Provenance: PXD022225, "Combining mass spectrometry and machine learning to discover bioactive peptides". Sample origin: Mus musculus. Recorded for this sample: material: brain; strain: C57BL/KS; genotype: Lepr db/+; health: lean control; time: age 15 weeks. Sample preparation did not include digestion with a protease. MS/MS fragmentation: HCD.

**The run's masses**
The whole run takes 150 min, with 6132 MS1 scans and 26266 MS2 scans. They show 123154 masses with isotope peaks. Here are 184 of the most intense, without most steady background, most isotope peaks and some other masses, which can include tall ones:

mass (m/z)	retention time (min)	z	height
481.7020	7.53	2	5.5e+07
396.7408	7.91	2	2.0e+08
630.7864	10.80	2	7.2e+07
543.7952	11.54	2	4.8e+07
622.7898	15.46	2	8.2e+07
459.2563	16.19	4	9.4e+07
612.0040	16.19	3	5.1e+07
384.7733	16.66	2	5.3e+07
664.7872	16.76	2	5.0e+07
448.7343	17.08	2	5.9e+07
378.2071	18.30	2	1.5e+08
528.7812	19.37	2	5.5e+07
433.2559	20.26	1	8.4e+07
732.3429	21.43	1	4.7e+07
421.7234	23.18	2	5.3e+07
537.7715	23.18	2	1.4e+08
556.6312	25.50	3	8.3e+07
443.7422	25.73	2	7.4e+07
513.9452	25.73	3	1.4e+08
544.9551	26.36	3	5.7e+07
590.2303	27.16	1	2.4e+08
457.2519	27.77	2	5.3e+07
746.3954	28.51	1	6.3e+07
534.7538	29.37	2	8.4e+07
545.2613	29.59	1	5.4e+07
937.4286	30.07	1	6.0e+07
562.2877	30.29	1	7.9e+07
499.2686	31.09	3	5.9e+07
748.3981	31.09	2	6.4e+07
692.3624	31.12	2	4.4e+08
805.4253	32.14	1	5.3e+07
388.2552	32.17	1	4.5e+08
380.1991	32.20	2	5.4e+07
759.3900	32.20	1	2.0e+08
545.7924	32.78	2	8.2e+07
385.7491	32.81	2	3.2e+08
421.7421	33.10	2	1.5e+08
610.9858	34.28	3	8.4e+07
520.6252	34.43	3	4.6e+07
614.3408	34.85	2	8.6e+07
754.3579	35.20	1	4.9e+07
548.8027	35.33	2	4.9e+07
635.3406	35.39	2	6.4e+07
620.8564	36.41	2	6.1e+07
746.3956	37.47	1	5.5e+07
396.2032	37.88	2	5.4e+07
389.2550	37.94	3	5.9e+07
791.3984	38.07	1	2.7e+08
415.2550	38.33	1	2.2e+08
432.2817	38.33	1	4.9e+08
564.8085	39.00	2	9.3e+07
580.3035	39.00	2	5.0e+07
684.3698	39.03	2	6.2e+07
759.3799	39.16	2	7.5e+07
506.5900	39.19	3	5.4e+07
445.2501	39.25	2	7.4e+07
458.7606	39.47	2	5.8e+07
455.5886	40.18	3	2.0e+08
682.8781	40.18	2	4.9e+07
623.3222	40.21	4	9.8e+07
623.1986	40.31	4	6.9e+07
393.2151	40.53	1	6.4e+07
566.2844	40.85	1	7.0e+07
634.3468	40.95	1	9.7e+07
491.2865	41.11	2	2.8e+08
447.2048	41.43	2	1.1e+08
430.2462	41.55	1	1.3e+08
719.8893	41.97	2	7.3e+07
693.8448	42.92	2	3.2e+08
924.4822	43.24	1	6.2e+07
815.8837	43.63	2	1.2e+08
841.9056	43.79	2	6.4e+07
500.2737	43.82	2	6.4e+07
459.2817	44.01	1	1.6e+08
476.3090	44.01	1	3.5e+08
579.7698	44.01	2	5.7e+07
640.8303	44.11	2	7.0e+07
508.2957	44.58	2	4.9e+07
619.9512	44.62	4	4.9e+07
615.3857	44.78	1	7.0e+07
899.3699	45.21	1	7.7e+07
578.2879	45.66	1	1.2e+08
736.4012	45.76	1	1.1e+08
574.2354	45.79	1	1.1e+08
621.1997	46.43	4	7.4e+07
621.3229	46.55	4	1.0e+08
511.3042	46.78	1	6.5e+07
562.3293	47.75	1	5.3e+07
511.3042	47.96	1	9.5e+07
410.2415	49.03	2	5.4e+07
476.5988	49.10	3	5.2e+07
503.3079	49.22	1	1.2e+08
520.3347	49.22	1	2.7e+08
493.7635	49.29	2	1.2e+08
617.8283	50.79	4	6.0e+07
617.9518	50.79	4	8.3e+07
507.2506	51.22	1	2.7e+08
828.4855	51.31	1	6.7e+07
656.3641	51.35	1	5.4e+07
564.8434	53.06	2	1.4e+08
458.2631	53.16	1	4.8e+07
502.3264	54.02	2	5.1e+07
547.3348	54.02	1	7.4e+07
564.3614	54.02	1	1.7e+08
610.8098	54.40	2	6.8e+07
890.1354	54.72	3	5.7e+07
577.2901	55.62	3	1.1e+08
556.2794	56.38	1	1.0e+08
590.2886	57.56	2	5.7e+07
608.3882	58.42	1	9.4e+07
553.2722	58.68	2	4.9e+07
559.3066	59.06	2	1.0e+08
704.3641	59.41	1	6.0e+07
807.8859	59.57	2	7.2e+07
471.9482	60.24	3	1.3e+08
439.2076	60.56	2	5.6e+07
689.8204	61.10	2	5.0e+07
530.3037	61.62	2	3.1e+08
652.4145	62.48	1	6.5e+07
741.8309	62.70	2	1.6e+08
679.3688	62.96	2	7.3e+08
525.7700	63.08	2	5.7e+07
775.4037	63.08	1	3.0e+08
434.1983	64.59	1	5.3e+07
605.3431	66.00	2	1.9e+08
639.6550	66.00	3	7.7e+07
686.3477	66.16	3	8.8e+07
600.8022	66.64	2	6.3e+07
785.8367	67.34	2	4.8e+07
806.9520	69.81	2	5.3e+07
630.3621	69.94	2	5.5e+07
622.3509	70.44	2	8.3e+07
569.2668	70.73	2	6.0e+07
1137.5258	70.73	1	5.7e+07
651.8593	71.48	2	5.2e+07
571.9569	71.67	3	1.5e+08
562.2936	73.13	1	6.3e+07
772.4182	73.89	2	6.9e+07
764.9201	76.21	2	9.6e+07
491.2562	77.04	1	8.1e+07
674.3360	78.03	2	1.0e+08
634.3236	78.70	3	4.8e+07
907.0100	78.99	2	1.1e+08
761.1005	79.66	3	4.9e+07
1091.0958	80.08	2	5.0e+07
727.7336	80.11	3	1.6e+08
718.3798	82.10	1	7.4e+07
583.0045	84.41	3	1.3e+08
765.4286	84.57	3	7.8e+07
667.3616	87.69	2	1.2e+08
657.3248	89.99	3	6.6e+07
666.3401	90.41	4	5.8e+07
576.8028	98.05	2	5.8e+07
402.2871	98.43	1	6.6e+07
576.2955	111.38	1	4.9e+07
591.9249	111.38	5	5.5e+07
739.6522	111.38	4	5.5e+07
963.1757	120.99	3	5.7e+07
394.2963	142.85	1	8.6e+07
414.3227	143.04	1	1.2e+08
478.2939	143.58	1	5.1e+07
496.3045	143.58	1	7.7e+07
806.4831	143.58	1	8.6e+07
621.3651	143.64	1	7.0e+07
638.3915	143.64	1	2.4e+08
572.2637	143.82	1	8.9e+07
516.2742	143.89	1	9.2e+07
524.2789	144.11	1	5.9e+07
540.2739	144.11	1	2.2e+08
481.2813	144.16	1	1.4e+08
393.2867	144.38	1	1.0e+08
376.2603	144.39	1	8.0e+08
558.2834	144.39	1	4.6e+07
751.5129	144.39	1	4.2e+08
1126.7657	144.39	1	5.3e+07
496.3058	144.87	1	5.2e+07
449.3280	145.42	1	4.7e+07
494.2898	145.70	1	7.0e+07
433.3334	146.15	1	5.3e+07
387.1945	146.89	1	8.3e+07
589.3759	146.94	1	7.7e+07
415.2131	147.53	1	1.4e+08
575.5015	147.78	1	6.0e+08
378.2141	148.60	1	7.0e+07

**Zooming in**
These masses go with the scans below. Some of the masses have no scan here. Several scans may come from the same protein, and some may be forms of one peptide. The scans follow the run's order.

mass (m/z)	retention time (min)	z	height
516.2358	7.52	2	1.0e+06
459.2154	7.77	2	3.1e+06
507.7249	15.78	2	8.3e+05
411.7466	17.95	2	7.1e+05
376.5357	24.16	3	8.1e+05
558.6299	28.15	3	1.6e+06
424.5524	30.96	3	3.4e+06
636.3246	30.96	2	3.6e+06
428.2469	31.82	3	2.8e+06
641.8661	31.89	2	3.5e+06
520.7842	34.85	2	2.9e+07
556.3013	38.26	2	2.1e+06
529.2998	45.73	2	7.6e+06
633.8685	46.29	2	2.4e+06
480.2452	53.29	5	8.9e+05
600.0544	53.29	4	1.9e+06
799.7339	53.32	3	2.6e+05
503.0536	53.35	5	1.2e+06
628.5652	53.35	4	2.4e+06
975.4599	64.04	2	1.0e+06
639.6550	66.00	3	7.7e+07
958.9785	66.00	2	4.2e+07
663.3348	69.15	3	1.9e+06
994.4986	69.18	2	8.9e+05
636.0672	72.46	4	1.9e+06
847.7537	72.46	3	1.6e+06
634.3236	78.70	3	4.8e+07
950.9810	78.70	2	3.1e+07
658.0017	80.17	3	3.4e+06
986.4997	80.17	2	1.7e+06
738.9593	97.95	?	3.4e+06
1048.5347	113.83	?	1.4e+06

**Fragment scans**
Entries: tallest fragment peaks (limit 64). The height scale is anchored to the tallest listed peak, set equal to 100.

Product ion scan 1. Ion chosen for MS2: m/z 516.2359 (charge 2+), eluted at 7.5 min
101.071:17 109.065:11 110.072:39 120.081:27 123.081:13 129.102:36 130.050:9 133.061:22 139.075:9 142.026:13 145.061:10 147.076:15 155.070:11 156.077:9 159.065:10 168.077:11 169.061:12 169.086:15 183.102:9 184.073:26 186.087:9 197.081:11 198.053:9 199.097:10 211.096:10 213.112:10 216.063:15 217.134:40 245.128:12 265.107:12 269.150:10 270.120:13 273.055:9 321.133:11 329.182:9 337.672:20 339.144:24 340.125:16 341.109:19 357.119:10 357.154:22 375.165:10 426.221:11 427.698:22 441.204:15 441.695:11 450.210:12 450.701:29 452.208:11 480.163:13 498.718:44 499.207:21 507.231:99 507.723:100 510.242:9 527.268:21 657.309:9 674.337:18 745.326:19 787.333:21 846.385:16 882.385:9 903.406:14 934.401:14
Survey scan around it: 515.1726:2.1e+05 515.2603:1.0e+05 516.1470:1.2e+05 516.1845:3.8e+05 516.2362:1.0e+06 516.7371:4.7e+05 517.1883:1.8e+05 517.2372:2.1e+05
Fragment matches:
| m/z | ion |
|---|---|
| 101.07 | a1 |
| 110.07 | immonium H |
| 120.08 | immonium F |
| 133.06 | y1 |
| 168.08 | b2-H2O |
| 169.06 | b2-NH3 |
| 186.09 | b2 |
| 270.12 | y2 |
| 337.67 | y5++ |
| 340.13 | b4-H2O |
| 341.11 | b4-NH3 |
| 426.22 | y3 |
| 441.20 | b8-H2O++ |
| 441.70 | b8-NH3++ |
| 450.21 | b8++ |
| 452.21 | y8++ |
| 507.23 | precursor-H2O++ |
| 507.72 | precursor-NH3++ |
| 510.24 | y4-NH3 |
| 527.27 | y4 |
| 657.31 | y5-NH3 |
| 674.34 | y5 |
| 745.33 | b7-NH3 |
| 846.39 | y7 |
| 882.39 | b8-NH3 |
| 903.41 | y8 |
Potential peptides: {"QGGDFTRHN": "good, 90%"}
Protein: Peptidyl-prolyl cis-trans isomerase A (Ppia, P17742)

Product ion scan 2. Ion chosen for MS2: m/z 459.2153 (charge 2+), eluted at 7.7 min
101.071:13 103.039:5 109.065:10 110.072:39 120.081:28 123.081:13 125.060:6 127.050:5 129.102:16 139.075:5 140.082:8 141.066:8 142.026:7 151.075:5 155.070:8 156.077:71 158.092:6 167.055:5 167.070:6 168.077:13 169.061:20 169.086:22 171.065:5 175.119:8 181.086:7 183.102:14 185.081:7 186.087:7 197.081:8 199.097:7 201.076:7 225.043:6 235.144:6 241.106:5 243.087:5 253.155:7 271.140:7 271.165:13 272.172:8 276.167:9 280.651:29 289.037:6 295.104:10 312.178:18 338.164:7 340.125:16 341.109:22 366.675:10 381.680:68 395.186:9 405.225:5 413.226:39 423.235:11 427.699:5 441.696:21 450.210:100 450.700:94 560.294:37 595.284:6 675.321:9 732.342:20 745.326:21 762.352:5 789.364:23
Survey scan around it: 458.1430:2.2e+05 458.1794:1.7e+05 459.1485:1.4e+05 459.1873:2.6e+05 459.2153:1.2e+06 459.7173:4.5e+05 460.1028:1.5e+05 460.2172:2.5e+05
Relative to scan 1, the neutral mass is about 114.04 Da lighter. The peaks in common include that scan's b2. Moved by the same mass, divided by the ion's charge: scan 1's y2 to 156.08 (y1 here), y3 to 312.18 (y2 here), y4 to 413.23 (y3 here), y5 to 560.29 (y4 here), y5++ to 280.65 (y4++ here).
Fragment matches:
| m/z | ion |
|---|---|
| 101.07 | a1 |
| 110.07 | immonium H |
| 120.08 | immonium F |
| 156.08 | y1 |
| 158.09 | a2 |
| 168.08 | b2-H2O |
| 169.06 | b2-NH3 |
| 186.09 | b2 |
| 280.65 | y4++ |
| 312.18 | y2 |
| 338.16 | y5++ |
| 340.13 | b4-H2O |
| 341.11 | b4-NH3 |
| 366.68 | y6++ |
| 381.68 | b7++ |
| 395.19 | y7++ |
| 405.23 | FTR internal |
| 413.23 | y3 |
| 450.21 | precursor-H2O++ |
| 450.70 | precursor-NH3++ |
| 560.29 | y4 |
| 675.32 | y5 |
| 732.34 | y6 |
| 745.33 | b7-NH3 |
| 762.35 | b7 |
| 789.36 | y7 |
Potential peptides: {"QGGDFTRH": "firm, 99%"}
Protein: Peptidyl-prolyl cis-trans isomerase A (Ppia, P17742)

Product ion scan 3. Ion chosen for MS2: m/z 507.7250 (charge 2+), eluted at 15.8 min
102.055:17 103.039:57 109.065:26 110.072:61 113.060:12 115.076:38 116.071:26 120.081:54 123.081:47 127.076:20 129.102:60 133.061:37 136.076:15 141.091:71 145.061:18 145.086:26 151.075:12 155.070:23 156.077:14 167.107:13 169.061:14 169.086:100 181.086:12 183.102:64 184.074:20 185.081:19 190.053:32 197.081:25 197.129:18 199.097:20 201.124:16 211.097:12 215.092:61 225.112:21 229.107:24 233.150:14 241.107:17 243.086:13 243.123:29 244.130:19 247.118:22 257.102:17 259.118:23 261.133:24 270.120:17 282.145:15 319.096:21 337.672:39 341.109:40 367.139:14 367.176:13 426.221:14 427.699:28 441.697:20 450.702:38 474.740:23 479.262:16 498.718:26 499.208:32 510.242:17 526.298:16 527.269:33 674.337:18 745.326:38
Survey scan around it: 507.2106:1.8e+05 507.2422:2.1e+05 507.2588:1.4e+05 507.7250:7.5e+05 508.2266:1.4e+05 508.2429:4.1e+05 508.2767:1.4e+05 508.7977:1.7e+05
Compared with scan 1, this peptide measures about 17.02 Da lighter. Recurring here: scan 1's y1, y2, y3, y4, y5 and y5++. Shifted by that mass, divided by the ion's charge: that scan's b2 to 169.06, b8++ to 441.70.
Fragment matches:
| m/z | ion |
|---|---|
| 110.07 | immonium H |
| 120.08 | immonium F |
| 133.06 | y1 |
| 169.06 | b2 |
| 270.12 | y2 |
| 337.67 | y5++ |
| 341.11 | b4 |
| 426.22 | y3 |
| 441.70 | b8++ |
| 498.72 | precursor-H2O++ |
| 499.21 | precursor-NH3++ |
| 510.24 | y4-NH3 |
| 527.27 | y4 |
| 674.34 | y5 |
| 745.33 | b7 |
Potential peptides: {"[Gln->pyro-Glu]-QGGDFTRHN": "firm, 99%"}
Protein: Peptidyl-prolyl cis-trans isomerase A (Ppia, P17742)

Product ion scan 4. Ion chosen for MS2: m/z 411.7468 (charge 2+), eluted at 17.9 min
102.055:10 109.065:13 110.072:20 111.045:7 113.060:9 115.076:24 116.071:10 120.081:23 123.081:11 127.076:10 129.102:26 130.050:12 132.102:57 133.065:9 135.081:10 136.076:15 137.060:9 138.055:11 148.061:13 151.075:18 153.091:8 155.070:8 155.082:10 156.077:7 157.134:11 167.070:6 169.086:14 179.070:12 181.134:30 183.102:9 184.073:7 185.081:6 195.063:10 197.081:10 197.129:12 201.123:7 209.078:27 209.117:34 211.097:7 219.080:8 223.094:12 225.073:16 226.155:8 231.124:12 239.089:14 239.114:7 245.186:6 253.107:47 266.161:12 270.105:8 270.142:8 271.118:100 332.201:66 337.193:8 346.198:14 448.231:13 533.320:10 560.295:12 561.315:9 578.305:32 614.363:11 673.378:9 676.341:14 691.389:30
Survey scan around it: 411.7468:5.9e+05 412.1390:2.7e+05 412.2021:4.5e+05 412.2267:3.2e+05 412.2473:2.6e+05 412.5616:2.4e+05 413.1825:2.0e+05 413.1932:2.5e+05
Fragment matches:
| m/z | ion |
|---|---|
| 110.07 | immonium H |
| 132.10 | y1 |
| 245.19 | y2 |
| 266.16 | b2 |
| 337.19 | b7-H2O++ |
| 346.20 | b7++ |
| 560.30 | b6-H2O |
| 578.31 | b6 |
| 673.38 | b7-H2O |
| 691.39 | b7 |
Potential peptides: {"KHTGPGLL": "tentative, 45%", "KHTGPGIL": "tentative, 45%"}
I/L variants: identical fragment masses.
Protein: Peptidyl-prolyl cis-trans isomerase A (Ppia, P17742) (or a close relative)

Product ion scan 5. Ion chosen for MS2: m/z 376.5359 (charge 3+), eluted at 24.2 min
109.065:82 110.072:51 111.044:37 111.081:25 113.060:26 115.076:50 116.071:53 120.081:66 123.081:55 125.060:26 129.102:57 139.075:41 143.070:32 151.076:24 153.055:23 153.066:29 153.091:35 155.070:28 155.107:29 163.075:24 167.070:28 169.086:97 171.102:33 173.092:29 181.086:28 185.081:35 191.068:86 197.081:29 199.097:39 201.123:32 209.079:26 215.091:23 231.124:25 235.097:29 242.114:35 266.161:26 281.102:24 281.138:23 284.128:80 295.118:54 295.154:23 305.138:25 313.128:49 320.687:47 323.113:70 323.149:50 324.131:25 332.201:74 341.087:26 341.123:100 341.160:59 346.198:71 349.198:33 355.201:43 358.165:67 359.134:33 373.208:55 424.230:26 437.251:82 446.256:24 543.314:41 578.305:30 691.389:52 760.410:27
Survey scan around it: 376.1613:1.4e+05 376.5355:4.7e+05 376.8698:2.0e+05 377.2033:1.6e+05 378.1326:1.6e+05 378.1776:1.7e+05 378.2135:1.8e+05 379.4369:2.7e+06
Fragment matches:
| m/z | ion |
|---|---|
| 110.07 | immonium H |
| 173.09 | y2-CH4SO |
| 266.16 | b2 |
| 346.20 | b7++ |
| 349.20 | b3-H2O |
| 355.20 | precursor-CH4SO+++ |
| 373.21 | y4-CH4SO |
| 424.23 | b4 |
| 437.25 | b9-H2O++ |
| 446.26 | b9++ |
| 543.31 | y6-CH4SO |
| 578.31 | b6 |
| 691.39 | b7 |
Potential peptides: {"KHTGPGLLSM[Oxidation]A": "tentative, 50%", "KHTGPGILSM[Oxidation]A": "tentative, 50%"}
I/L variants: identical fragment masses.
Protein: Peptidyl-prolyl cis-trans isomerase A (Ppia, P17742) (or a close relative)

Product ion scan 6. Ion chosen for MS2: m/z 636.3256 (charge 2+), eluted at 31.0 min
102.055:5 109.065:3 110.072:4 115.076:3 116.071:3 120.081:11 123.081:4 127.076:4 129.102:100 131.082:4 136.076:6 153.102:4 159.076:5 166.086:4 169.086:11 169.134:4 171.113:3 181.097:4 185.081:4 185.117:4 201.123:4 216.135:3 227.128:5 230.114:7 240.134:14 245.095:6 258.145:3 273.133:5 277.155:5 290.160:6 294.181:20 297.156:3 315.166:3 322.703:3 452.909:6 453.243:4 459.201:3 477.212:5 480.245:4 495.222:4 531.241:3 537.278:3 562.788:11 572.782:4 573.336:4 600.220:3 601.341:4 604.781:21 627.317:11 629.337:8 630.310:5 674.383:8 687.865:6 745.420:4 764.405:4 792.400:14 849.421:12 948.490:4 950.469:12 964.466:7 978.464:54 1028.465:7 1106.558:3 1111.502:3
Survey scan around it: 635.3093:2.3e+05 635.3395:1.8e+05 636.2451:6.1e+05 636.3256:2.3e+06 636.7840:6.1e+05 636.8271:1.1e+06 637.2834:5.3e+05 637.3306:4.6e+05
Fragment matches:
| m/z | ion |
|---|---|
| 102.06 | immonium E |
| 120.08 | immonium F |
| 131.08 | a2 |
| 136.08 | immonium Y |
| 159.08 | b2 |
| 166.09 | y1 |
| 277.16 | y2-NH3 |
| 294.18 | y2 |
| 297.16 | GEK-H2O internal |
| 315.17 | GEK internal |
| 480.25 | y4 |
| 601.34 | a7 |
| 627.32 | precursor-H2O++ |
| 629.34 | b7 |
| 764.41 | a8 |
| 792.40 | b8 |
| 849.42 | b9 |
| 950.47 | a10 |
| 978.46 | b10 |
| 1106.56 | b11 |
Potential peptides: {"GTGGRSIYGEKF": "firm, 99%"}
Protein: Peptidyl-prolyl cis-trans isomerase A (Ppia, P17742)

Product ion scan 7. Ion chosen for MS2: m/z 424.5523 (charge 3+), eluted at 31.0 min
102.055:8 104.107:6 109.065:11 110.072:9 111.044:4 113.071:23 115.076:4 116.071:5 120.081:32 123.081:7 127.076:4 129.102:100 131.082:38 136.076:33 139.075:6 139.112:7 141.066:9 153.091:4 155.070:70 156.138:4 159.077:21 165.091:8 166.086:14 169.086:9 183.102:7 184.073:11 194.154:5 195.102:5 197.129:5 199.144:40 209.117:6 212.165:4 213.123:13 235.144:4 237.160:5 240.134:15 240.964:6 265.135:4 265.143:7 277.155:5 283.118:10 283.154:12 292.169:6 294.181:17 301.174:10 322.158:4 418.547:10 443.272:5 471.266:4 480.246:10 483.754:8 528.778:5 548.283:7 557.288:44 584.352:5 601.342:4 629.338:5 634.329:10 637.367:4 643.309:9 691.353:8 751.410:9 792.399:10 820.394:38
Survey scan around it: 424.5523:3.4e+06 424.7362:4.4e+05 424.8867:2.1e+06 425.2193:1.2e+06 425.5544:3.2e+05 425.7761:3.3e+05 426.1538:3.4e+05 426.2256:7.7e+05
The same neutral mass as scan 6, in a different charge state and at about the same time. Shared peaks include scan 6's b2, b7, b8, y1, y2 and y4.
Fragment matches:
| m/z | ion |
|---|---|
| 102.06 | immonium E |
| 120.08 | immonium F |
| 131.08 | a2 |
| 136.08 | immonium Y |
| 141.07 | b2-H2O |
| 159.08 | b2 |
| 166.09 | y1 |
| 277.16 | y2-NH3 |
| 294.18 | y2 |
| 322.16 | y5++ |
| 418.55 | precursor-H2O+++ |
| 480.25 | y4 |
| 528.78 | y9++ |
| 548.28 | y10-H2O++ |
| 557.29 | y10++ |
| 601.34 | a7 |
| 629.34 | b7 |
| 643.31 | y5 |
| 792.40 | b8 |
Potential peptides: {"GTGGRSIYGEKF": "firm, 99%"}
Protein: Peptidyl-prolyl cis-trans isomerase A (Ppia, P17742)

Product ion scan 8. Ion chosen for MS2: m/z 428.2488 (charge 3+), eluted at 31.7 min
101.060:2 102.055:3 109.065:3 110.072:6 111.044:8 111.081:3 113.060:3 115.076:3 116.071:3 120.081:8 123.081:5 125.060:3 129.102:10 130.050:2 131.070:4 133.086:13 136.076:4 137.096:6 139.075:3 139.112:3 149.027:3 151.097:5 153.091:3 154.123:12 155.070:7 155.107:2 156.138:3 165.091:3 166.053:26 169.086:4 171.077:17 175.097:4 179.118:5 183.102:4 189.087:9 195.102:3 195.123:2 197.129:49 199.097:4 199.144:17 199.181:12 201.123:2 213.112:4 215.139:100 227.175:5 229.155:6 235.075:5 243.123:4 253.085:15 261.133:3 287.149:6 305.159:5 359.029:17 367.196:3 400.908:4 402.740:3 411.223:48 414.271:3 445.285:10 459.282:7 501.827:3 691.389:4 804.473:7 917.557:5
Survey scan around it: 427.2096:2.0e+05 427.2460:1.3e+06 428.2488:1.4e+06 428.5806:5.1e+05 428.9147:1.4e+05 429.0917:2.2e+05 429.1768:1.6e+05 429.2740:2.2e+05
Fragment matches:
| m/z | ion |
|---|---|
| 102.06 | y1-CH4SO |
| 110.07 | immonium H |
| 166.05 | y1 |
| 189.09 | y2-CH4SO |
| 199.18 | a2 |
| 227.18 | b2 |
| 235.08 | y2-H2O |
| 253.09 | y2 |
| 402.74 | b8++ |
| 459.28 | b9++ |
| 804.47 | b8 |
| 917.56 | b9 |
Potential peptides: {"ILKHTGPGLLSM[Oxidation]": "tentative, 45%", "ILKHTGPGILSM[Oxidation]": "tentative, 45%"}
I/L variants: identical fragment masses.
Protein: Peptidyl-prolyl cis-trans isomerase A (Ppia, P17742) (or a close relative)

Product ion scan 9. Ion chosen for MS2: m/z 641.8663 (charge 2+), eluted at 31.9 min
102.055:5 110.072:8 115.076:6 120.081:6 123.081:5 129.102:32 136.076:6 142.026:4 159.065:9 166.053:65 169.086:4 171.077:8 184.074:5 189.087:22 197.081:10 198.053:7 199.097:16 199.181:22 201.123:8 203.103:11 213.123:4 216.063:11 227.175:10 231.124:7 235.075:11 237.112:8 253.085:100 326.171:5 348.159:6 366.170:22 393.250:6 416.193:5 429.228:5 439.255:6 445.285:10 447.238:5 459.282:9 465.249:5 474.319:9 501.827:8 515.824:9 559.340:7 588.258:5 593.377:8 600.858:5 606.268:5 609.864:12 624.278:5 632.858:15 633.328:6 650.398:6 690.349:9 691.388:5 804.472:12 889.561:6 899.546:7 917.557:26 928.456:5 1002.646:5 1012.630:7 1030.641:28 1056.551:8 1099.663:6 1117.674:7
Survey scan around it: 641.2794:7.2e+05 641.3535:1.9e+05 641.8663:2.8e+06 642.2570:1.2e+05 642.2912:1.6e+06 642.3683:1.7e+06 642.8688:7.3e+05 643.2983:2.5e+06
Fragment matches:
| m/z | ion |
|---|---|
| 102.06 | y1-CH4SO |
| 110.07 | immonium H |
| 166.05 | y1 |
| 189.09 | y2-CH4SO |
| 199.18 | a2 |
| 201.12 | LS internal |
| 227.18 | b2 |
| 235.08 | y2-H2O |
| 253.09 | y2 |
| 348.16 | y3-H2O |
| 366.17 | y3 |
| 459.28 | b9++ |
| 474.32 | b4-H2O |
| 515.82 | b10++ |
| 559.34 | b11++ |
| 593.38 | b5 |
| 609.86 | precursor-CH4SO++ |
| 632.86 | precursor-H2O++ |
| 633.33 | y6 |
| 650.40 | b6 |
| 690.35 | y7 |
| 804.47 | b8 |
| 889.56 | a9 |
| 899.55 | b9-H2O |
| 917.56 | b9 |
| 928.46 | y9 |
| 1002.65 | a10 |
| 1012.63 | b10-H2O |
| 1030.64 | b10 |
| 1056.55 | y10 |
| 1099.66 | b11-H2O |
| 1117.67 | b11 |
Potential peptides: {"ILKHTGPGLLSM[Oxidation]": "tentative, 50%", "ILKHTGPGILSM[Oxidation]": "tentative, 50%"}
I/L variants: identical fragment masses.
Protein: Peptidyl-prolyl cis-trans isomerase A (Ppia, P17742) (or a close relative)

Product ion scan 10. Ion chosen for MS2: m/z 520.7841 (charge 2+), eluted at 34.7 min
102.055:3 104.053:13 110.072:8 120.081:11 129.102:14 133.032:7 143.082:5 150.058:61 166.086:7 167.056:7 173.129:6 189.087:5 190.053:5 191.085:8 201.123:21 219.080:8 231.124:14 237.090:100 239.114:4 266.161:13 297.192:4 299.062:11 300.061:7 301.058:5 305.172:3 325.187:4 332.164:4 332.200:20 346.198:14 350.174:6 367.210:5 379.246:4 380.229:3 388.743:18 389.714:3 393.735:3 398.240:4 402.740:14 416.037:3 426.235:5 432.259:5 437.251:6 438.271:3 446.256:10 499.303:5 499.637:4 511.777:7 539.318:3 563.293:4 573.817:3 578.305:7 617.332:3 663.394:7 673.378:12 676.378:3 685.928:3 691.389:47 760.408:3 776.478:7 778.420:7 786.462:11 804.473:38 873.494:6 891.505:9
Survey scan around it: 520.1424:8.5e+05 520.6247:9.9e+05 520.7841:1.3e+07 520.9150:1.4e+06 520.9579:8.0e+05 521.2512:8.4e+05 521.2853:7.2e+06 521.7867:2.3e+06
Fragment matches:
| m/z | ion |
|---|---|
| 104.05 | immonium M |
| 110.07 | immonium H |
| 150.06 | y1 |
| 173.13 | LS-CO internal |
| 201.12 | LS internal |
| 219.08 | y2-H2O |
| 237.09 | y2 |
| 239.11 | HT internal |
| 266.16 | b2 |
| 325.19 | GPGL internal |
| 332.16 | y3-H2O |
| 346.20 | b7++ |
| 350.17 | y3 |
| 367.21 | b3 |
| 393.74 | b8-H2O++ |
| 402.74 | b8++ |
| 437.25 | b9-H2O++ |
| 446.26 | b9++ |
| 511.78 | precursor-H2O++ |
| 578.31 | b6 |
| 617.33 | y6 |
| 663.39 | a7 |
| 673.38 | b7-H2O |
| 691.39 | b7 |
| 776.48 | a8 |
| 786.46 | b8-H2O |
| 804.47 | b8 |
| 873.49 | b9-H2O |
| 891.51 | b9 |
Potential peptides: {"KHTGPGLLSM": "tentative, 50%", "KHTGPGILSM": "tentative, 50%"}
I/L variants: identical fragment masses.
Protein: Peptidyl-prolyl cis-trans isomerase A (Ppia, P17742) (or a close relative)

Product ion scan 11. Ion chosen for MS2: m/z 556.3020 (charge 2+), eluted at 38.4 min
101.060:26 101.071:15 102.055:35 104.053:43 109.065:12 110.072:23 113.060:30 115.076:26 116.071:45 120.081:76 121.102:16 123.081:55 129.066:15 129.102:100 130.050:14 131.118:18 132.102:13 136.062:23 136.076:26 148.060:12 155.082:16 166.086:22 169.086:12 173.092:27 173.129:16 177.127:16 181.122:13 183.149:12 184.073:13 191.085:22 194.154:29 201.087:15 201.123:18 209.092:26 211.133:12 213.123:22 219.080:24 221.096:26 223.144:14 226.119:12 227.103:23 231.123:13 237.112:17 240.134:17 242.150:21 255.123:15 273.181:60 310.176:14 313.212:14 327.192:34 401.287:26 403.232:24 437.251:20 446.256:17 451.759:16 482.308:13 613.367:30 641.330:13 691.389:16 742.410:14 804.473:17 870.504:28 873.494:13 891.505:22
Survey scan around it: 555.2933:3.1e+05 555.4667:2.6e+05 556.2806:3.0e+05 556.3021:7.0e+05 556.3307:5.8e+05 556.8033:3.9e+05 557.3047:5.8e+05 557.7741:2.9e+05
Fragment matches:
| m/z | ion |
|---|---|
| 104.05 | immonium M |
| 110.07 | immonium H |
| 221.10 | y2 |
| 437.25 | b9-H2O++ |
| 446.26 | b9++ |
| 691.39 | b7 |
| 804.47 | b8 |
| 873.49 | b9-H2O |
| 891.51 | b9 |
Potential peptides: {"KHTGPGLLSMA": "tentative, 45%", "KHTGPGILSMA": "tentative, 45%"}
I/L variants: identical fragment masses.
Protein: Peptidyl-prolyl cis-trans isomerase A (Ppia, P17742) (or a close relative)

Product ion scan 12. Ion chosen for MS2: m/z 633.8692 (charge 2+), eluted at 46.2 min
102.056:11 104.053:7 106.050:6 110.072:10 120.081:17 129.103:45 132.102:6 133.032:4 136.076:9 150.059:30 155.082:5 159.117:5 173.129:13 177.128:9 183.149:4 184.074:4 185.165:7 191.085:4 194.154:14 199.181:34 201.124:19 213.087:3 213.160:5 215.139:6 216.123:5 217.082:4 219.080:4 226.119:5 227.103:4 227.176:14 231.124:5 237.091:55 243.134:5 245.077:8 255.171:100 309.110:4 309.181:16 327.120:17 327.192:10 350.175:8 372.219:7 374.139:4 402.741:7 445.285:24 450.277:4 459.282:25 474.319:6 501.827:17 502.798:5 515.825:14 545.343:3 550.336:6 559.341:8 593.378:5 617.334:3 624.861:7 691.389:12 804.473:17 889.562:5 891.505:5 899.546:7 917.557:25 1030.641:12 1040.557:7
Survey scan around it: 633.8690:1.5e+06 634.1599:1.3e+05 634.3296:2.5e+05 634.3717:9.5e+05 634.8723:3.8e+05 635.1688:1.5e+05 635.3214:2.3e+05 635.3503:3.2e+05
Fragment matches:
| m/z | ion |
|---|---|
| 104.05 | immonium M |
| 110.07 | immonium H |
| 150.06 | y1 |
| 155.08 | GP internal |
| 173.13 | LS-CO internal |
| 199.18 | a2 |
| 201.12 | LS internal |
| 219.08 | y2-H2O |
| 227.18 | b2 |
| 237.09 | y2 |
| 350.18 | y3 |
| 402.74 | b8++ |
| 450.28 | b9-H2O++ |
| 459.28 | b9++ |
| 474.32 | b4-H2O |
| 515.83 | b10++ |
| 550.34 | b11-H2O++ |
| 559.34 | b11++ |
| 593.38 | b5 |
| 617.33 | y6 |
| 624.86 | precursor-H2O++ |
| 804.47 | b8 |
| 889.56 | a9 |
| 899.55 | b9-H2O |
| 917.56 | b9 |
| 1030.64 | b10 |
| 1040.56 | y10 |
Potential peptides: {"ILKHTGPGLLSM": "tentative, 50%", "ILKHTGPGILSM": "tentative, 50%"}
I/L variants: identical fragment masses.
Protein: Peptidyl-prolyl cis-trans isomerase A (Ppia, P17742) (or a close relative)

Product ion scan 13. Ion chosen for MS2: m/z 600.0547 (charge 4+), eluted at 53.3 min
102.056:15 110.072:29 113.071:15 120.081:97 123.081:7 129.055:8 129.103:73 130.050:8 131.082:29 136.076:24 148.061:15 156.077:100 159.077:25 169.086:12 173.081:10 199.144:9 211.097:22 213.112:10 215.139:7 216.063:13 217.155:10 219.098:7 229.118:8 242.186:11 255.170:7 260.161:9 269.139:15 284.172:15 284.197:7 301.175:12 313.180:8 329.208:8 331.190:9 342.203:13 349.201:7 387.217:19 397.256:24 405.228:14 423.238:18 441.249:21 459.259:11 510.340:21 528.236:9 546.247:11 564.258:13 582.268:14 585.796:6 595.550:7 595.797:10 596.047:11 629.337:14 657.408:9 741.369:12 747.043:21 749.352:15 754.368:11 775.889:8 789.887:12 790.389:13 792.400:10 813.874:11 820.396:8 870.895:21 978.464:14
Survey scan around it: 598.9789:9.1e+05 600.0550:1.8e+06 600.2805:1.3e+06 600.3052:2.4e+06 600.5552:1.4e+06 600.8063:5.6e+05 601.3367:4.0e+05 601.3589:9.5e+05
Relative to scan 6, this peptide measures about 1125.55 Da heavier. The peaks in common include that scan's b2, b7, b8 and b10.
Fragment matches:
| m/z | ion |
|---|---|
| 102.06 | immonium E |
| 110.07 | immonium H |
| 120.08 | immonium F |
| 131.08 | a2 |
| 136.08 | immonium Y |
| 156.08 | y1 |
| 159.08 | b2 |
| 242.19 | LK internal |
| 284.17 | y2 |
| 329.21 | y5++ |
| 397.26 | y3 |
| 510.34 | y4 |
| 585.80 | y20++++ |
| 595.55 | precursor-H2O++++ |
| 595.80 | precursor-NH3++++ |
| 596.05 | precursor-NH3++++ isotope |
| 629.34 | b7 |
| 657.41 | y5 |
| 747.04 | y19+++ |
| 749.35 | b14++ |
| 792.40 | b8 |
| 813.87 | b15++ |
| 870.90 | b16++ |
| 978.46 | b10 |
Potential peptides: {"GTGGRSIYGEKFEDENFILKH": "firm, 99%"}
Protein: Peptidyl-prolyl cis-trans isomerase A (Ppia, P17742)

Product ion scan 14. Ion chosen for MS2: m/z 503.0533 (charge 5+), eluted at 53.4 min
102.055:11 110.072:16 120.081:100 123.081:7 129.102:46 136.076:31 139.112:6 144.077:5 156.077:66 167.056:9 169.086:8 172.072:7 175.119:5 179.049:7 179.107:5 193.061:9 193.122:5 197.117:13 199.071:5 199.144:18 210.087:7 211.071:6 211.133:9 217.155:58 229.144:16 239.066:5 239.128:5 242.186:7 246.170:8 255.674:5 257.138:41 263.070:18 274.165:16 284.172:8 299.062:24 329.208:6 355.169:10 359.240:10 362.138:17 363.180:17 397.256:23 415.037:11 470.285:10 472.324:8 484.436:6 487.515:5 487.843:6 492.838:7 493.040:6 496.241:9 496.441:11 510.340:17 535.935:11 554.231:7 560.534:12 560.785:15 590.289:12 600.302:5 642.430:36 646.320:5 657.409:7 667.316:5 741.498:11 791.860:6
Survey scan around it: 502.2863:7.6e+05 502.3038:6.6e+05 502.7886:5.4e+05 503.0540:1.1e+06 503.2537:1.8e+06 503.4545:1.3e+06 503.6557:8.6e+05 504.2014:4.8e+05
Relative to scan 13, this peptide measures about 114.04 Da heavier. Shared peaks include scan 13's y1, y2, y3, y4, y5 and y5++.
Fragment matches:
| m/z | ion |
|---|---|
| 102.06 | immonium E |
| 110.07 | immonium H |
| 120.08 | immonium F |
| 136.08 | immonium Y |
| 144.08 | a2 |
| 156.08 | y1 |
| 172.07 | b2 |
| 255.67 | y4++ |
| 284.17 | y2 |
| 329.21 | y5++ |
| 397.26 | y3 |
| 510.34 | y4 |
| 535.94 | y13+++ |
| 590.29 | y14+++ |
| 646.32 | y10++ |
| 657.41 | y5 |
Potential peptides: {"NGTGGRSIYGEKFEDENFILKH": "good, 90%"}
Protein: Peptidyl-prolyl cis-trans isomerase A (Ppia, P17742)

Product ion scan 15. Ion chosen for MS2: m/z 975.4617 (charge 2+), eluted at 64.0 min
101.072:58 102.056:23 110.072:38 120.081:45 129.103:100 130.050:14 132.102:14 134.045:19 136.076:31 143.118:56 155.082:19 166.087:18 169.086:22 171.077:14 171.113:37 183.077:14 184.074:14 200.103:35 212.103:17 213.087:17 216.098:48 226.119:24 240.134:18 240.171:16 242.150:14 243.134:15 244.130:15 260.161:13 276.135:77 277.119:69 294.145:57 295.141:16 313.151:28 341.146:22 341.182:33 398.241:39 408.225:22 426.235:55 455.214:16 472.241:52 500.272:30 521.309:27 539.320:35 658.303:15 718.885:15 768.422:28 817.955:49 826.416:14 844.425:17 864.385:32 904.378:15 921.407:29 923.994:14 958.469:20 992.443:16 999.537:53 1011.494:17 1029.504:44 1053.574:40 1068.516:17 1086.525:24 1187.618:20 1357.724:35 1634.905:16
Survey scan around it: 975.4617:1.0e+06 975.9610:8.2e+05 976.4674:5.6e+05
Fragment matches:
| m/z | ion |
|---|---|
| 101.07 | immonium Q |
| 120.08 | immonium F |
| 166.09 | y1 |
| 212.10 | GPG internal |
| 226.12 | AGP internal |
| 276.14 | y2-H2O |
| 277.12 | y2-NH3 |
| 294.15 | y2 |
| 295.14 | b4-H2O |
| 313.15 | b4 |
| 398.24 | a5 |
| 408.23 | b5-H2O |
| 426.24 | b5 |
| 521.31 | b6-H2O |
| 539.32 | b6 |
| 826.42 | b9-H2O |
| 844.43 | b9 |
| 864.39 | y8 |
| 904.38 | y9-NH3 |
| 921.41 | y9 |
| 958.47 | b10 |
| 992.44 | y10 |
| 1011.49 | b11-H2O |
| 1029.50 | b11 |
| 1068.52 | b12-H2O |
| 1086.53 | b12 |
Potential peptides: {"TGPGILSM[Oxidation]ANAGPNTNGSQF": "good, 90%"}
Protein: Peptidyl-prolyl cis-trans isomerase A (Ppia, P17742)

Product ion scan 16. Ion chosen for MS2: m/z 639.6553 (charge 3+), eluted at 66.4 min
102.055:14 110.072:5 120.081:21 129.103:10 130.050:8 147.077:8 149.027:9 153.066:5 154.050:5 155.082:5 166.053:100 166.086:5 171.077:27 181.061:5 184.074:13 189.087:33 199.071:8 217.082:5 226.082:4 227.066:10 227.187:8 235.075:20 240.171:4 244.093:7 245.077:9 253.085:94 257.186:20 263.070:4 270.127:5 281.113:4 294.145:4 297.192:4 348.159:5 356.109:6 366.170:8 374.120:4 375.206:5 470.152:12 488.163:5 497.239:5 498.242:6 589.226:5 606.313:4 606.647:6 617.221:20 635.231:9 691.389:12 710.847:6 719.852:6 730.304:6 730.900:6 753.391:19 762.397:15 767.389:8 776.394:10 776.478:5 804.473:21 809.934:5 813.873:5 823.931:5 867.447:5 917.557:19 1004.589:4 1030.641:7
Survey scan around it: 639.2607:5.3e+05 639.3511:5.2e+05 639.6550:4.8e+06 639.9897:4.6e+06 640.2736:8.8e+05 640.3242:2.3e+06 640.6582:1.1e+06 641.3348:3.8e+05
Fragment matches:
| m/z | ion |
|---|---|
| 102.06 | a1 |
| 110.07 | immonium H |
| 120.08 | immonium F |
| 155.08 | GP internal |
| 166.05 | y1 |
| 189.09 | y2-CH4SO |
| 217.08 | a2 |
| 226.08 | EN-H2O internal |
| 227.07 | b2-H2O |
| 235.08 | y2-H2O |
| 244.09 | EN internal |
| 245.08 | b2 |
| 253.09 | y2 |
| 348.16 | y3-H2O |
| 356.11 | b3-H2O |
| 366.17 | y3 |
| 374.12 | b3 |
| 375.21 | NFI internal |
| 470.15 | b4-H2O |
| 488.16 | b4 |
| 617.22 | b5-H2O |
| 635.23 | b5 |
| 710.85 | b13-H2O++ |
| 719.85 | b13++ |
| 730.30 | b6-H2O |
| 767.39 | b14-H2O++ |
| 776.39 | b14++ |
| 823.93 | b15-H2O++ |
| 867.45 | b16-H2O++ |
Potential peptides: {"EDENFILKHTGPGILSM[Oxidation]": "firm, 99%"}
Protein: Peptidyl-prolyl cis-trans isomerase A (Ppia, P17742)

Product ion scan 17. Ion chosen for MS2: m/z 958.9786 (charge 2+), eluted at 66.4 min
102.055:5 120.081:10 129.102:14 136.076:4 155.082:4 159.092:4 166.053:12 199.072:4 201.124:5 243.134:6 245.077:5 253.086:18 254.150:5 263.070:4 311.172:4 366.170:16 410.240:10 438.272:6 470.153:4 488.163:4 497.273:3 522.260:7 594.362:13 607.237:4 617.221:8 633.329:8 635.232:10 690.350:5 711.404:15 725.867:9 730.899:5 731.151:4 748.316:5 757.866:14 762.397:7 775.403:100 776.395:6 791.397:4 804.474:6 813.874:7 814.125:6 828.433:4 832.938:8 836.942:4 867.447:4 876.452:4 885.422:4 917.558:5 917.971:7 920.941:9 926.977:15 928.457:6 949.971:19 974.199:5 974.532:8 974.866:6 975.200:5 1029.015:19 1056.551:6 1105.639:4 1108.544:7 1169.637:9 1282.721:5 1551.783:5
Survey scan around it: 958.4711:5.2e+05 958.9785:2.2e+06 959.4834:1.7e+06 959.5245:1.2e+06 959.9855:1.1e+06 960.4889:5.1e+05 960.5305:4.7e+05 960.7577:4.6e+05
Same neutral mass as scan 16, at another charge and at about the same time. Recurring here: that scan's b2, b4, b5, b14++, y1, y2 and y3.
Fragment matches:
| m/z | ion |
|---|---|
| 102.06 | a1 |
| 120.08 | immonium F |
| 166.05 | y1 |
| 245.08 | b2 |
| 253.09 | y2 |
| 366.17 | y3 |
| 470.15 | b4-H2O |
| 488.16 | b4 |
| 607.24 | a5 |
| 617.22 | b5-H2O |
| 633.33 | y6 |
| 635.23 | b5 |
| 690.35 | y7 |
| 748.32 | b6 |
| 776.40 | b14++ |
| 791.40 | y8 |
| 828.43 | y15-NH3++ |
| 832.94 | b15++ |
| 836.94 | y15++ |
| 867.45 | b16-H2O++ |
| 876.45 | b16++ |
| 926.98 | precursor-CH4SO++ |
| 928.46 | y9 |
| 949.97 | precursor-H2O++ |
| 1056.55 | y10 |
| 1105.64 | y11-CH4SO |
| 1108.54 | b9-H2O |
| 1169.64 | y11 |
| 1282.72 | y12 |
| 1551.78 | b14 |
Potential peptides: {"EDENFILKHTGPGILSM[Oxidation]": "firm, 99%"}
Protein: Peptidyl-prolyl cis-trans isomerase A (Ppia, P17742)

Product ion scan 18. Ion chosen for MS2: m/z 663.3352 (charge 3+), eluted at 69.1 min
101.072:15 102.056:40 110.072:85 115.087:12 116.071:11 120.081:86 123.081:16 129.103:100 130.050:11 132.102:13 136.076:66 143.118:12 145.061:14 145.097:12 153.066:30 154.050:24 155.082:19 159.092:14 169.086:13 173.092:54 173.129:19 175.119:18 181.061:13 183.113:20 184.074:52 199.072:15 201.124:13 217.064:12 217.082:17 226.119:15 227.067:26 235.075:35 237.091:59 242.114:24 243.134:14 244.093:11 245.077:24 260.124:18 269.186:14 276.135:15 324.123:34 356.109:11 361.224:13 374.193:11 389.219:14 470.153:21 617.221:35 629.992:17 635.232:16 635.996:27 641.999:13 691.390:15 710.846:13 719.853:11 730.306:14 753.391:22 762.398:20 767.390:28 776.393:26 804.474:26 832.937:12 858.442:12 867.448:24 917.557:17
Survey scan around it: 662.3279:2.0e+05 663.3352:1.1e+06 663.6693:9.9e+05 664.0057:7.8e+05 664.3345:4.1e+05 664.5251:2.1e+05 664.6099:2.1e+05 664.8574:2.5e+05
Compared with scan 16, the neutral mass is about 71.04 Da heavier. The peaks in common include that scan's b2, b5, b13++ and b14++. Moved by the same mass: that scan's y1 to 237.09 (y2 here), y2 to 324.12 (y3 here).
Fragment matches:
| m/z | ion |
|---|---|
| 102.06 | a1 |
| 110.07 | immonium H |
| 120.08 | immonium F |
| 173.09 | y2-CH4SO |
| 217.08 | a2 |
| 227.07 | b2-H2O |
| 237.09 | y2 |
| 245.08 | b2 |
| 260.12 | y3-CH4SO |
| 324.12 | y3 |
| 356.11 | b3-H2O |
| 470.15 | b4-H2O |
| 617.22 | b5-H2O |
| 635.23 | b5 |
| 642.00 | precursor-CH4SO+++ |
| 710.85 | b13-H2O++ |
| 719.85 | b13++ |
| 730.31 | b6-H2O |
| 767.39 | b14-H2O++ |
| 776.39 | b14++ |
| 832.94 | b15++ |
| 867.45 | b16-H2O++ |
Potential peptides: {"EDENFILKHTGPGILSM[Oxidation]A": "good, 90%"}
Protein: Peptidyl-prolyl cis-trans isomerase A (Ppia, P17742)

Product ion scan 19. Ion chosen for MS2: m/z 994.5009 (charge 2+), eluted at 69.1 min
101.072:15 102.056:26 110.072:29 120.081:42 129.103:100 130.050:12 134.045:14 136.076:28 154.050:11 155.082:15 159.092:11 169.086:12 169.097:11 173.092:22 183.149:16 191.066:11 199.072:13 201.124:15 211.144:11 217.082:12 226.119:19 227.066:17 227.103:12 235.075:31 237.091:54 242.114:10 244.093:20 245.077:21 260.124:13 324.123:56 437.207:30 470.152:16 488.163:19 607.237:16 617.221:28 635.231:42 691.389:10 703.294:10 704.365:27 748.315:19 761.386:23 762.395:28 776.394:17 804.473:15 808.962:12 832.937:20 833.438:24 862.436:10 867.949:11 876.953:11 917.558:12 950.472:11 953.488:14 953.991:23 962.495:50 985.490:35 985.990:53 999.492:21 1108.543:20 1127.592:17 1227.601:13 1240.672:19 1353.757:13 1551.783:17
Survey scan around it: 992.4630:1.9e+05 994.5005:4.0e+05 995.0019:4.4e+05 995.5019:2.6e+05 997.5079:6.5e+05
The same neutral mass as scan 18, in a different charge state and at about the same time. Shared peaks include that scan's b2, b5, b14++, b15++, y2 and y3.
Fragment matches:
| m/z | ion |
|---|---|
| 102.06 | a1 |
| 110.07 | immonium H |
| 120.08 | immonium F |
| 155.08 | GP internal |
| 173.09 | y2-CH4SO |
| 201.12 | LS internal |
| 217.08 | a2 |
| 227.07 | b2-H2O |
| 235.08 | SM[Oxidation] internal |
| 237.09 | y2 |
| 244.09 | EN internal |
| 245.08 | b2 |
| 260.12 | y3-CH4SO |
| 324.12 | y3 |
| 437.21 | y4 |
| 470.15 | b4-H2O |
| 488.16 | b4 |
| 607.24 | a5 |
| 617.22 | b5-H2O |
| 635.23 | b5 |
| 704.37 | y7 |
| 748.32 | b6 |
| 761.39 | y8 |
| 776.39 | b14++ |
| 832.94 | b15++ |
| 833.44 | b15++ isotope |
| 862.44 | y9 |
| 962.50 | precursor-CH4SO++ |
| 985.49 | precursor-H2O++ |
| 985.99 | precursor-NH3++ |
| 999.49 | y10 |
| 1108.54 | b9-H2O |
| 1127.59 | y11 |
| 1227.60 | b10 |
| 1240.67 | y12 |
| 1353.76 | y13 |
| 1551.78 | b14 |
Potential peptides: {"EDENFILKHTGPGILSM[Oxidation]A": "firm, 99%"}
Protein: Peptidyl-prolyl cis-trans isomerase A (Ppia, P17742)

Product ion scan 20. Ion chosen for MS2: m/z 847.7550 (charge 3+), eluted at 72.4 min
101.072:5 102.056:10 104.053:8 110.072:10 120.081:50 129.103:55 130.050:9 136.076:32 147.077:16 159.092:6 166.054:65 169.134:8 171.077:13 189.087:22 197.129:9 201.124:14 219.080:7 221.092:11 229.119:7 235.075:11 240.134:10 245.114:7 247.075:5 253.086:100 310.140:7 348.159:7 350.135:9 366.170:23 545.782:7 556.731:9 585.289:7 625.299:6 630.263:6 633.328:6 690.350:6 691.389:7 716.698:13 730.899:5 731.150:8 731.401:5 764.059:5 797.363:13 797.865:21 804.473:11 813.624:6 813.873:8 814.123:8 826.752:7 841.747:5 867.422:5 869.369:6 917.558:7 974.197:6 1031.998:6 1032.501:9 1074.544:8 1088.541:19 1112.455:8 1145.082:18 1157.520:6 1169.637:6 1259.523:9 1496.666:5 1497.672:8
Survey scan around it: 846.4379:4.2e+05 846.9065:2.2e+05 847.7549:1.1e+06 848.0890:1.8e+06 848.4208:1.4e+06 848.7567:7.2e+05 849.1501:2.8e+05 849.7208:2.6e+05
Against scan 16, the neutral mass is about 624.30 Da heavier. The peaks in common include scan 16's y1, y2 and y3. Moved by the same mass, divided by the ion's charge: that scan's b2 to 869.37 (b7 here), b4 to 1112.46 (b9 here), b5 to 1259.52 (b10 here), b13++ to 1032.00 (b18++ here), b14++ to 1088.54 (b19++ here).
Fragment matches:
| m/z | ion |
|---|---|
| 102.06 | immonium E |
| 104.05 | immonium M |
| 110.07 | immonium H |
| 120.08 | immonium F |
| 136.08 | immonium Y |
| 166.05 | y1 |
| 189.09 | y2-CH4SO |
| 201.12 | LS internal |
| 221.09 | b2 |
| 235.08 | y2-H2O |
| 253.09 | y2 |
| 348.16 | y3-H2O |
| 350.14 | b3 |
| 366.17 | y3 |
| 556.73 | b9++ |
| 625.30 | b5 |
| 630.26 | b10++ |
| 633.33 | y6 |
| 690.35 | y7 |
| 841.75 | precursor-H2O+++ |
| 869.37 | b7 |
| 1032.00 | b18++ |
| 1032.50 | y18++ |
| 1088.54 | b19++ |
| 1112.46 | b9 |
| 1145.08 | b20++ |
| 1169.64 | y11 |
| 1259.52 | b10 |
Potential peptides: {"YGEKFEDENFILKHTGPGILSM[Oxidation]": "firm, 99%"}
Protein: Peptidyl-prolyl cis-trans isomerase A (Ppia, P17742)

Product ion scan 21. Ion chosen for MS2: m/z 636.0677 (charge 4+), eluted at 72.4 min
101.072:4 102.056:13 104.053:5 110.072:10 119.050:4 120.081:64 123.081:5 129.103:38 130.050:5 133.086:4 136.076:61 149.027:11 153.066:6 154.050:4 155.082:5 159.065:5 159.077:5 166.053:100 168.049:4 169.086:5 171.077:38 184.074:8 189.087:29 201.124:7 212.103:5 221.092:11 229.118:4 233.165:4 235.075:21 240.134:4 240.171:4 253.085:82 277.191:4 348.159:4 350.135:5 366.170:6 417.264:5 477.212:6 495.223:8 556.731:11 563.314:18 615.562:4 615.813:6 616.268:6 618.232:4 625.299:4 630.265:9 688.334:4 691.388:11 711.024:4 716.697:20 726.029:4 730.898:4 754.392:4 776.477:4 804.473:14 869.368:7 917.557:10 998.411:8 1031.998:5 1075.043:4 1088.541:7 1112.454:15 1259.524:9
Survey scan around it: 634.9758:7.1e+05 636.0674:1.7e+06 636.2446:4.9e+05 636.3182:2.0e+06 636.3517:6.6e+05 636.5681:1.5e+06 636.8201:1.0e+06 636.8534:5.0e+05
The same neutral mass as scan 20, at another charge and at about the same time. Recurring here: that scan's b9++, b10, b10++, b18++, b19++, y1, y2 and y3.
Fragment matches:
| m/z | ion |
|---|---|
| 102.06 | immonium E |
| 104.05 | immonium M |
| 110.07 | immonium H |
| 120.08 | immonium F |
| 136.08 | immonium Y |
| 155.08 | GP internal |
| 159.08 | TG internal |
| 166.05 | y1 |
| 189.09 | y2-CH4SO |
| 201.12 | LS internal |
| 212.10 | GPG internal |
| 221.09 | b2 |
| 235.08 | y2-H2O |
| 253.09 | y2 |
| 348.16 | y3-H2O |
| 350.14 | b3 |
| 366.17 | y3 |
| 556.73 | b9++ |
| 625.30 | b5 |
| 630.27 | b10++ |
| 688.33 | b18+++ |
| 726.03 | b19+++ |
| 869.37 | b7 |
| 998.41 | b8 |
| 1032.00 | b18++ |
| 1088.54 | b19++ |
| 1112.45 | b9 |
| 1259.52 | b10 |
Potential peptides: {"YGEKFEDENFILKHTGPGILSM[Oxidation]": "firm, 99%"}
Protein: Peptidyl-prolyl cis-trans isomerase A (Ppia, P17742)

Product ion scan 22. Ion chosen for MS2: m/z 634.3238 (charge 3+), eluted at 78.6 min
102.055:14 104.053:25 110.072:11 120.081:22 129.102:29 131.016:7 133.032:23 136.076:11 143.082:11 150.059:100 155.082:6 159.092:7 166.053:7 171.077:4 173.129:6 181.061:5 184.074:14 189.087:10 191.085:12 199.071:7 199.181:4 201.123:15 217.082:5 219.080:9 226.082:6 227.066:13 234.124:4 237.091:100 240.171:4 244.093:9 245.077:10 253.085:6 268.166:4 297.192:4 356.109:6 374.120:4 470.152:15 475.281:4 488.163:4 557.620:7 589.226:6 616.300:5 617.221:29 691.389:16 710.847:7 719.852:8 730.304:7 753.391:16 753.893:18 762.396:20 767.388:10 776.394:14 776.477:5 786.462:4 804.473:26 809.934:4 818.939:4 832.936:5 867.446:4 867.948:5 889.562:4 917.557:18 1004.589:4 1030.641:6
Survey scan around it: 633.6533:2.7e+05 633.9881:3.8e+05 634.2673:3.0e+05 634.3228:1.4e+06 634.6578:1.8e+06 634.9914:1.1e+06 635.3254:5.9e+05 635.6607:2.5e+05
Compared with scan 17, this peptide measures about 15.99 Da lighter. The peaks in common include scan 17's b2, b4, b14++ and b15++. Shifted by that mass: scan 17's y1 to 150.06, y2 to 237.09.
Fragment matches:
| m/z | ion |
|---|---|
| 102.06 | a1 |
| 104.05 | immonium M |
| 110.07 | immonium H |
| 120.08 | immonium F |
| 150.06 | y1 |
| 155.08 | GP internal |
| 173.13 | LS-CO internal |
| 201.12 | LS internal |
| 217.08 | a2 |
| 219.08 | y2-H2O |
| 226.08 | EN-H2O internal |
| 227.07 | b2-H2O |
| 237.09 | y2 |
| 244.09 | EN internal |
| 245.08 | b2 |
| 268.17 | PGI internal |
| 356.11 | b3-H2O |
| 374.12 | b3 |
| 470.15 | b4-H2O |
| 488.16 | b4 |
| 617.22 | b5-H2O |
| 710.85 | b13-H2O++ |
| 719.85 | b13++ |
| 730.30 | b6-H2O |
| 767.39 | b14-H2O++ |
| 776.39 | b14++ |
| 832.94 | b15++ |
| 867.45 | b16-H2O++ |
| 867.95 | b16-H2O++ isotope |
Potential peptides: {"EDENFILKHTGPGILSM": "good, 90%"}
Protein: Peptidyl-prolyl cis-trans isomerase A (Ppia, P17742)

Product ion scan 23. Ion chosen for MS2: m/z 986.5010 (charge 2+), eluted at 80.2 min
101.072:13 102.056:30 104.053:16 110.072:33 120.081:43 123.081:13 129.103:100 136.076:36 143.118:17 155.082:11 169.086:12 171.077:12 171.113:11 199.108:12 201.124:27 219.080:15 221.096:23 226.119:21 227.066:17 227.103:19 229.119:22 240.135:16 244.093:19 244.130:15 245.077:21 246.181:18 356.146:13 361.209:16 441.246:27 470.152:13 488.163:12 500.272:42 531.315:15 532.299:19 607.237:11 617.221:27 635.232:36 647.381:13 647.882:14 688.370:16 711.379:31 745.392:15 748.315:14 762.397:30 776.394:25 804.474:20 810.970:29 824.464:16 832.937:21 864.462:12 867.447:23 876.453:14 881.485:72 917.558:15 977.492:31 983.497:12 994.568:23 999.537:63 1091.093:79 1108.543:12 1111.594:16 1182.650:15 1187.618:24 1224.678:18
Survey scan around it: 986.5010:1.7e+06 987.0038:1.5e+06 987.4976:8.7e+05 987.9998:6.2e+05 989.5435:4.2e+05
Compared with scan 18, this peptide measures about 16.00 Da lighter. The peaks in common include that scan's b2, b5, b14++ and b15++. Shifted by that mass: scan 18's y2 to 221.10.
Fragment matches:
| m/z | ion |
|---|---|
| 102.06 | a1 |
| 104.05 | immonium M |
| 110.07 | immonium H |
| 120.08 | immonium F |
| 221.10 | y2 |
| 227.07 | b2-H2O |
| 245.08 | b2 |
| 470.15 | b4-H2O |
| 488.16 | b4 |
| 607.24 | a5 |
| 617.22 | b5-H2O |
| 635.23 | b5 |
| 688.37 | y7 |
| 745.39 | y8 |
| 748.32 | b6 |
| 776.39 | b14++ |
| 832.94 | b15++ |
| 864.46 | y16++ |
| 867.45 | b16-H2O++ |
| 876.45 | b16++ |
| 977.49 | precursor-H2O++ |
| 983.50 | y10 |
| 1108.54 | b9-H2O |
| 1111.59 | y11 |
| 1224.68 | y12 |
Potential peptides: {"EDENFILKHTGPGILSMA": "firm, 99%"}
Protein: Peptidyl-prolyl cis-trans isomerase A (Ppia, P17742)

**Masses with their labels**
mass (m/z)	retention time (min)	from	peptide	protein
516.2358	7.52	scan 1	QGGDFTRHN	Ppia
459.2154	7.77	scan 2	QGGDFTRH	Ppia
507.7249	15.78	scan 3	[Gln->pyro-Glu]-QGGDFTRHN	Ppia
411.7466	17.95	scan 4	KHTGPGLL (I or L uncertain)	Ppia (or a close relative)
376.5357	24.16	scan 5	KHTGPGLLSM[Oxidation]A (I or L uncertain)	Ppia (or a close relative)
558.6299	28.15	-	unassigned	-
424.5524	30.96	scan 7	GTGGRSIYGEKF	Ppia
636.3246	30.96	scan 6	GTGGRSIYGEKF	Ppia
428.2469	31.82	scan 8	ILKHTGPGLLSM[Oxidation] (I or L uncertain)	Ppia (or a close relative)
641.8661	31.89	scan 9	ILKHTGPGLLSM[Oxidation] (I or L uncertain)	Ppia (or a close relative)
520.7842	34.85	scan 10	KHTGPGLLSM (I or L uncertain)	Ppia (or a close relative)
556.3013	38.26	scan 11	KHTGPGLLSMA (I or L uncertain)	Ppia (or a close relative)
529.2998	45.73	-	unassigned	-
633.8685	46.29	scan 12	ILKHTGPGLLSM (I or L uncertain)	Ppia (or a close relative)
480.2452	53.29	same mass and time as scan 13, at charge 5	GTGGRSIYGEKFEDENFILKH	Ppia
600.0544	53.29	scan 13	GTGGRSIYGEKFEDENFILKH	Ppia
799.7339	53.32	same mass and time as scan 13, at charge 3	GTGGRSIYGEKFEDENFILKH	Ppia
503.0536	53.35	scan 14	NGTGGRSIYGEKFEDENFILKH	Ppia
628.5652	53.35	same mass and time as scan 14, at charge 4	NGTGGRSIYGEKFEDENFILKH	Ppia
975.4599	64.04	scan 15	TGPGILSM[Oxidation]ANAGPNTNGSQF	Ppia
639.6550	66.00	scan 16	EDENFILKHTGPGILSM[Oxidation]	Ppia
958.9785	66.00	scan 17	EDENFILKHTGPGILSM[Oxidation]	Ppia
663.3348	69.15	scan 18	EDENFILKHTGPGILSM[Oxidation]A	Ppia
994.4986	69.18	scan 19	EDENFILKHTGPGILSM[Oxidation]A	Ppia
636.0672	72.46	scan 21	YGEKFEDENFILKHTGPGILSM[Oxidation]	Ppia
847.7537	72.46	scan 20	YGEKFEDENFILKHTGPGILSM[Oxidation]	Ppia
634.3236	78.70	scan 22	EDENFILKHTGPGILSM	Ppia
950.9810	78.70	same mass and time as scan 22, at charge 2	EDENFILKHTGPGILSM	Ppia
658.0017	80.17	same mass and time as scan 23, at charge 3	EDENFILKHTGPGILSMA	Ppia
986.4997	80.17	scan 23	EDENFILKHTGPGILSMA	Ppia
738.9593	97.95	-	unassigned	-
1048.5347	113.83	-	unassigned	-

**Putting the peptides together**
- Scans 1, 2, 3, 4, 5, 6, 7, 8, 9, 10, 11, 12, 13, 14, 15, 16, 17, 18, 19, 20, 21, 22 and 23: 13 peptides of Peptidyl-prolyl cis-trans isomerase A (Ppia, P17742). These scans cover residues 63-112 of its 164 residues. 4 of the peptides could also come from a close relative.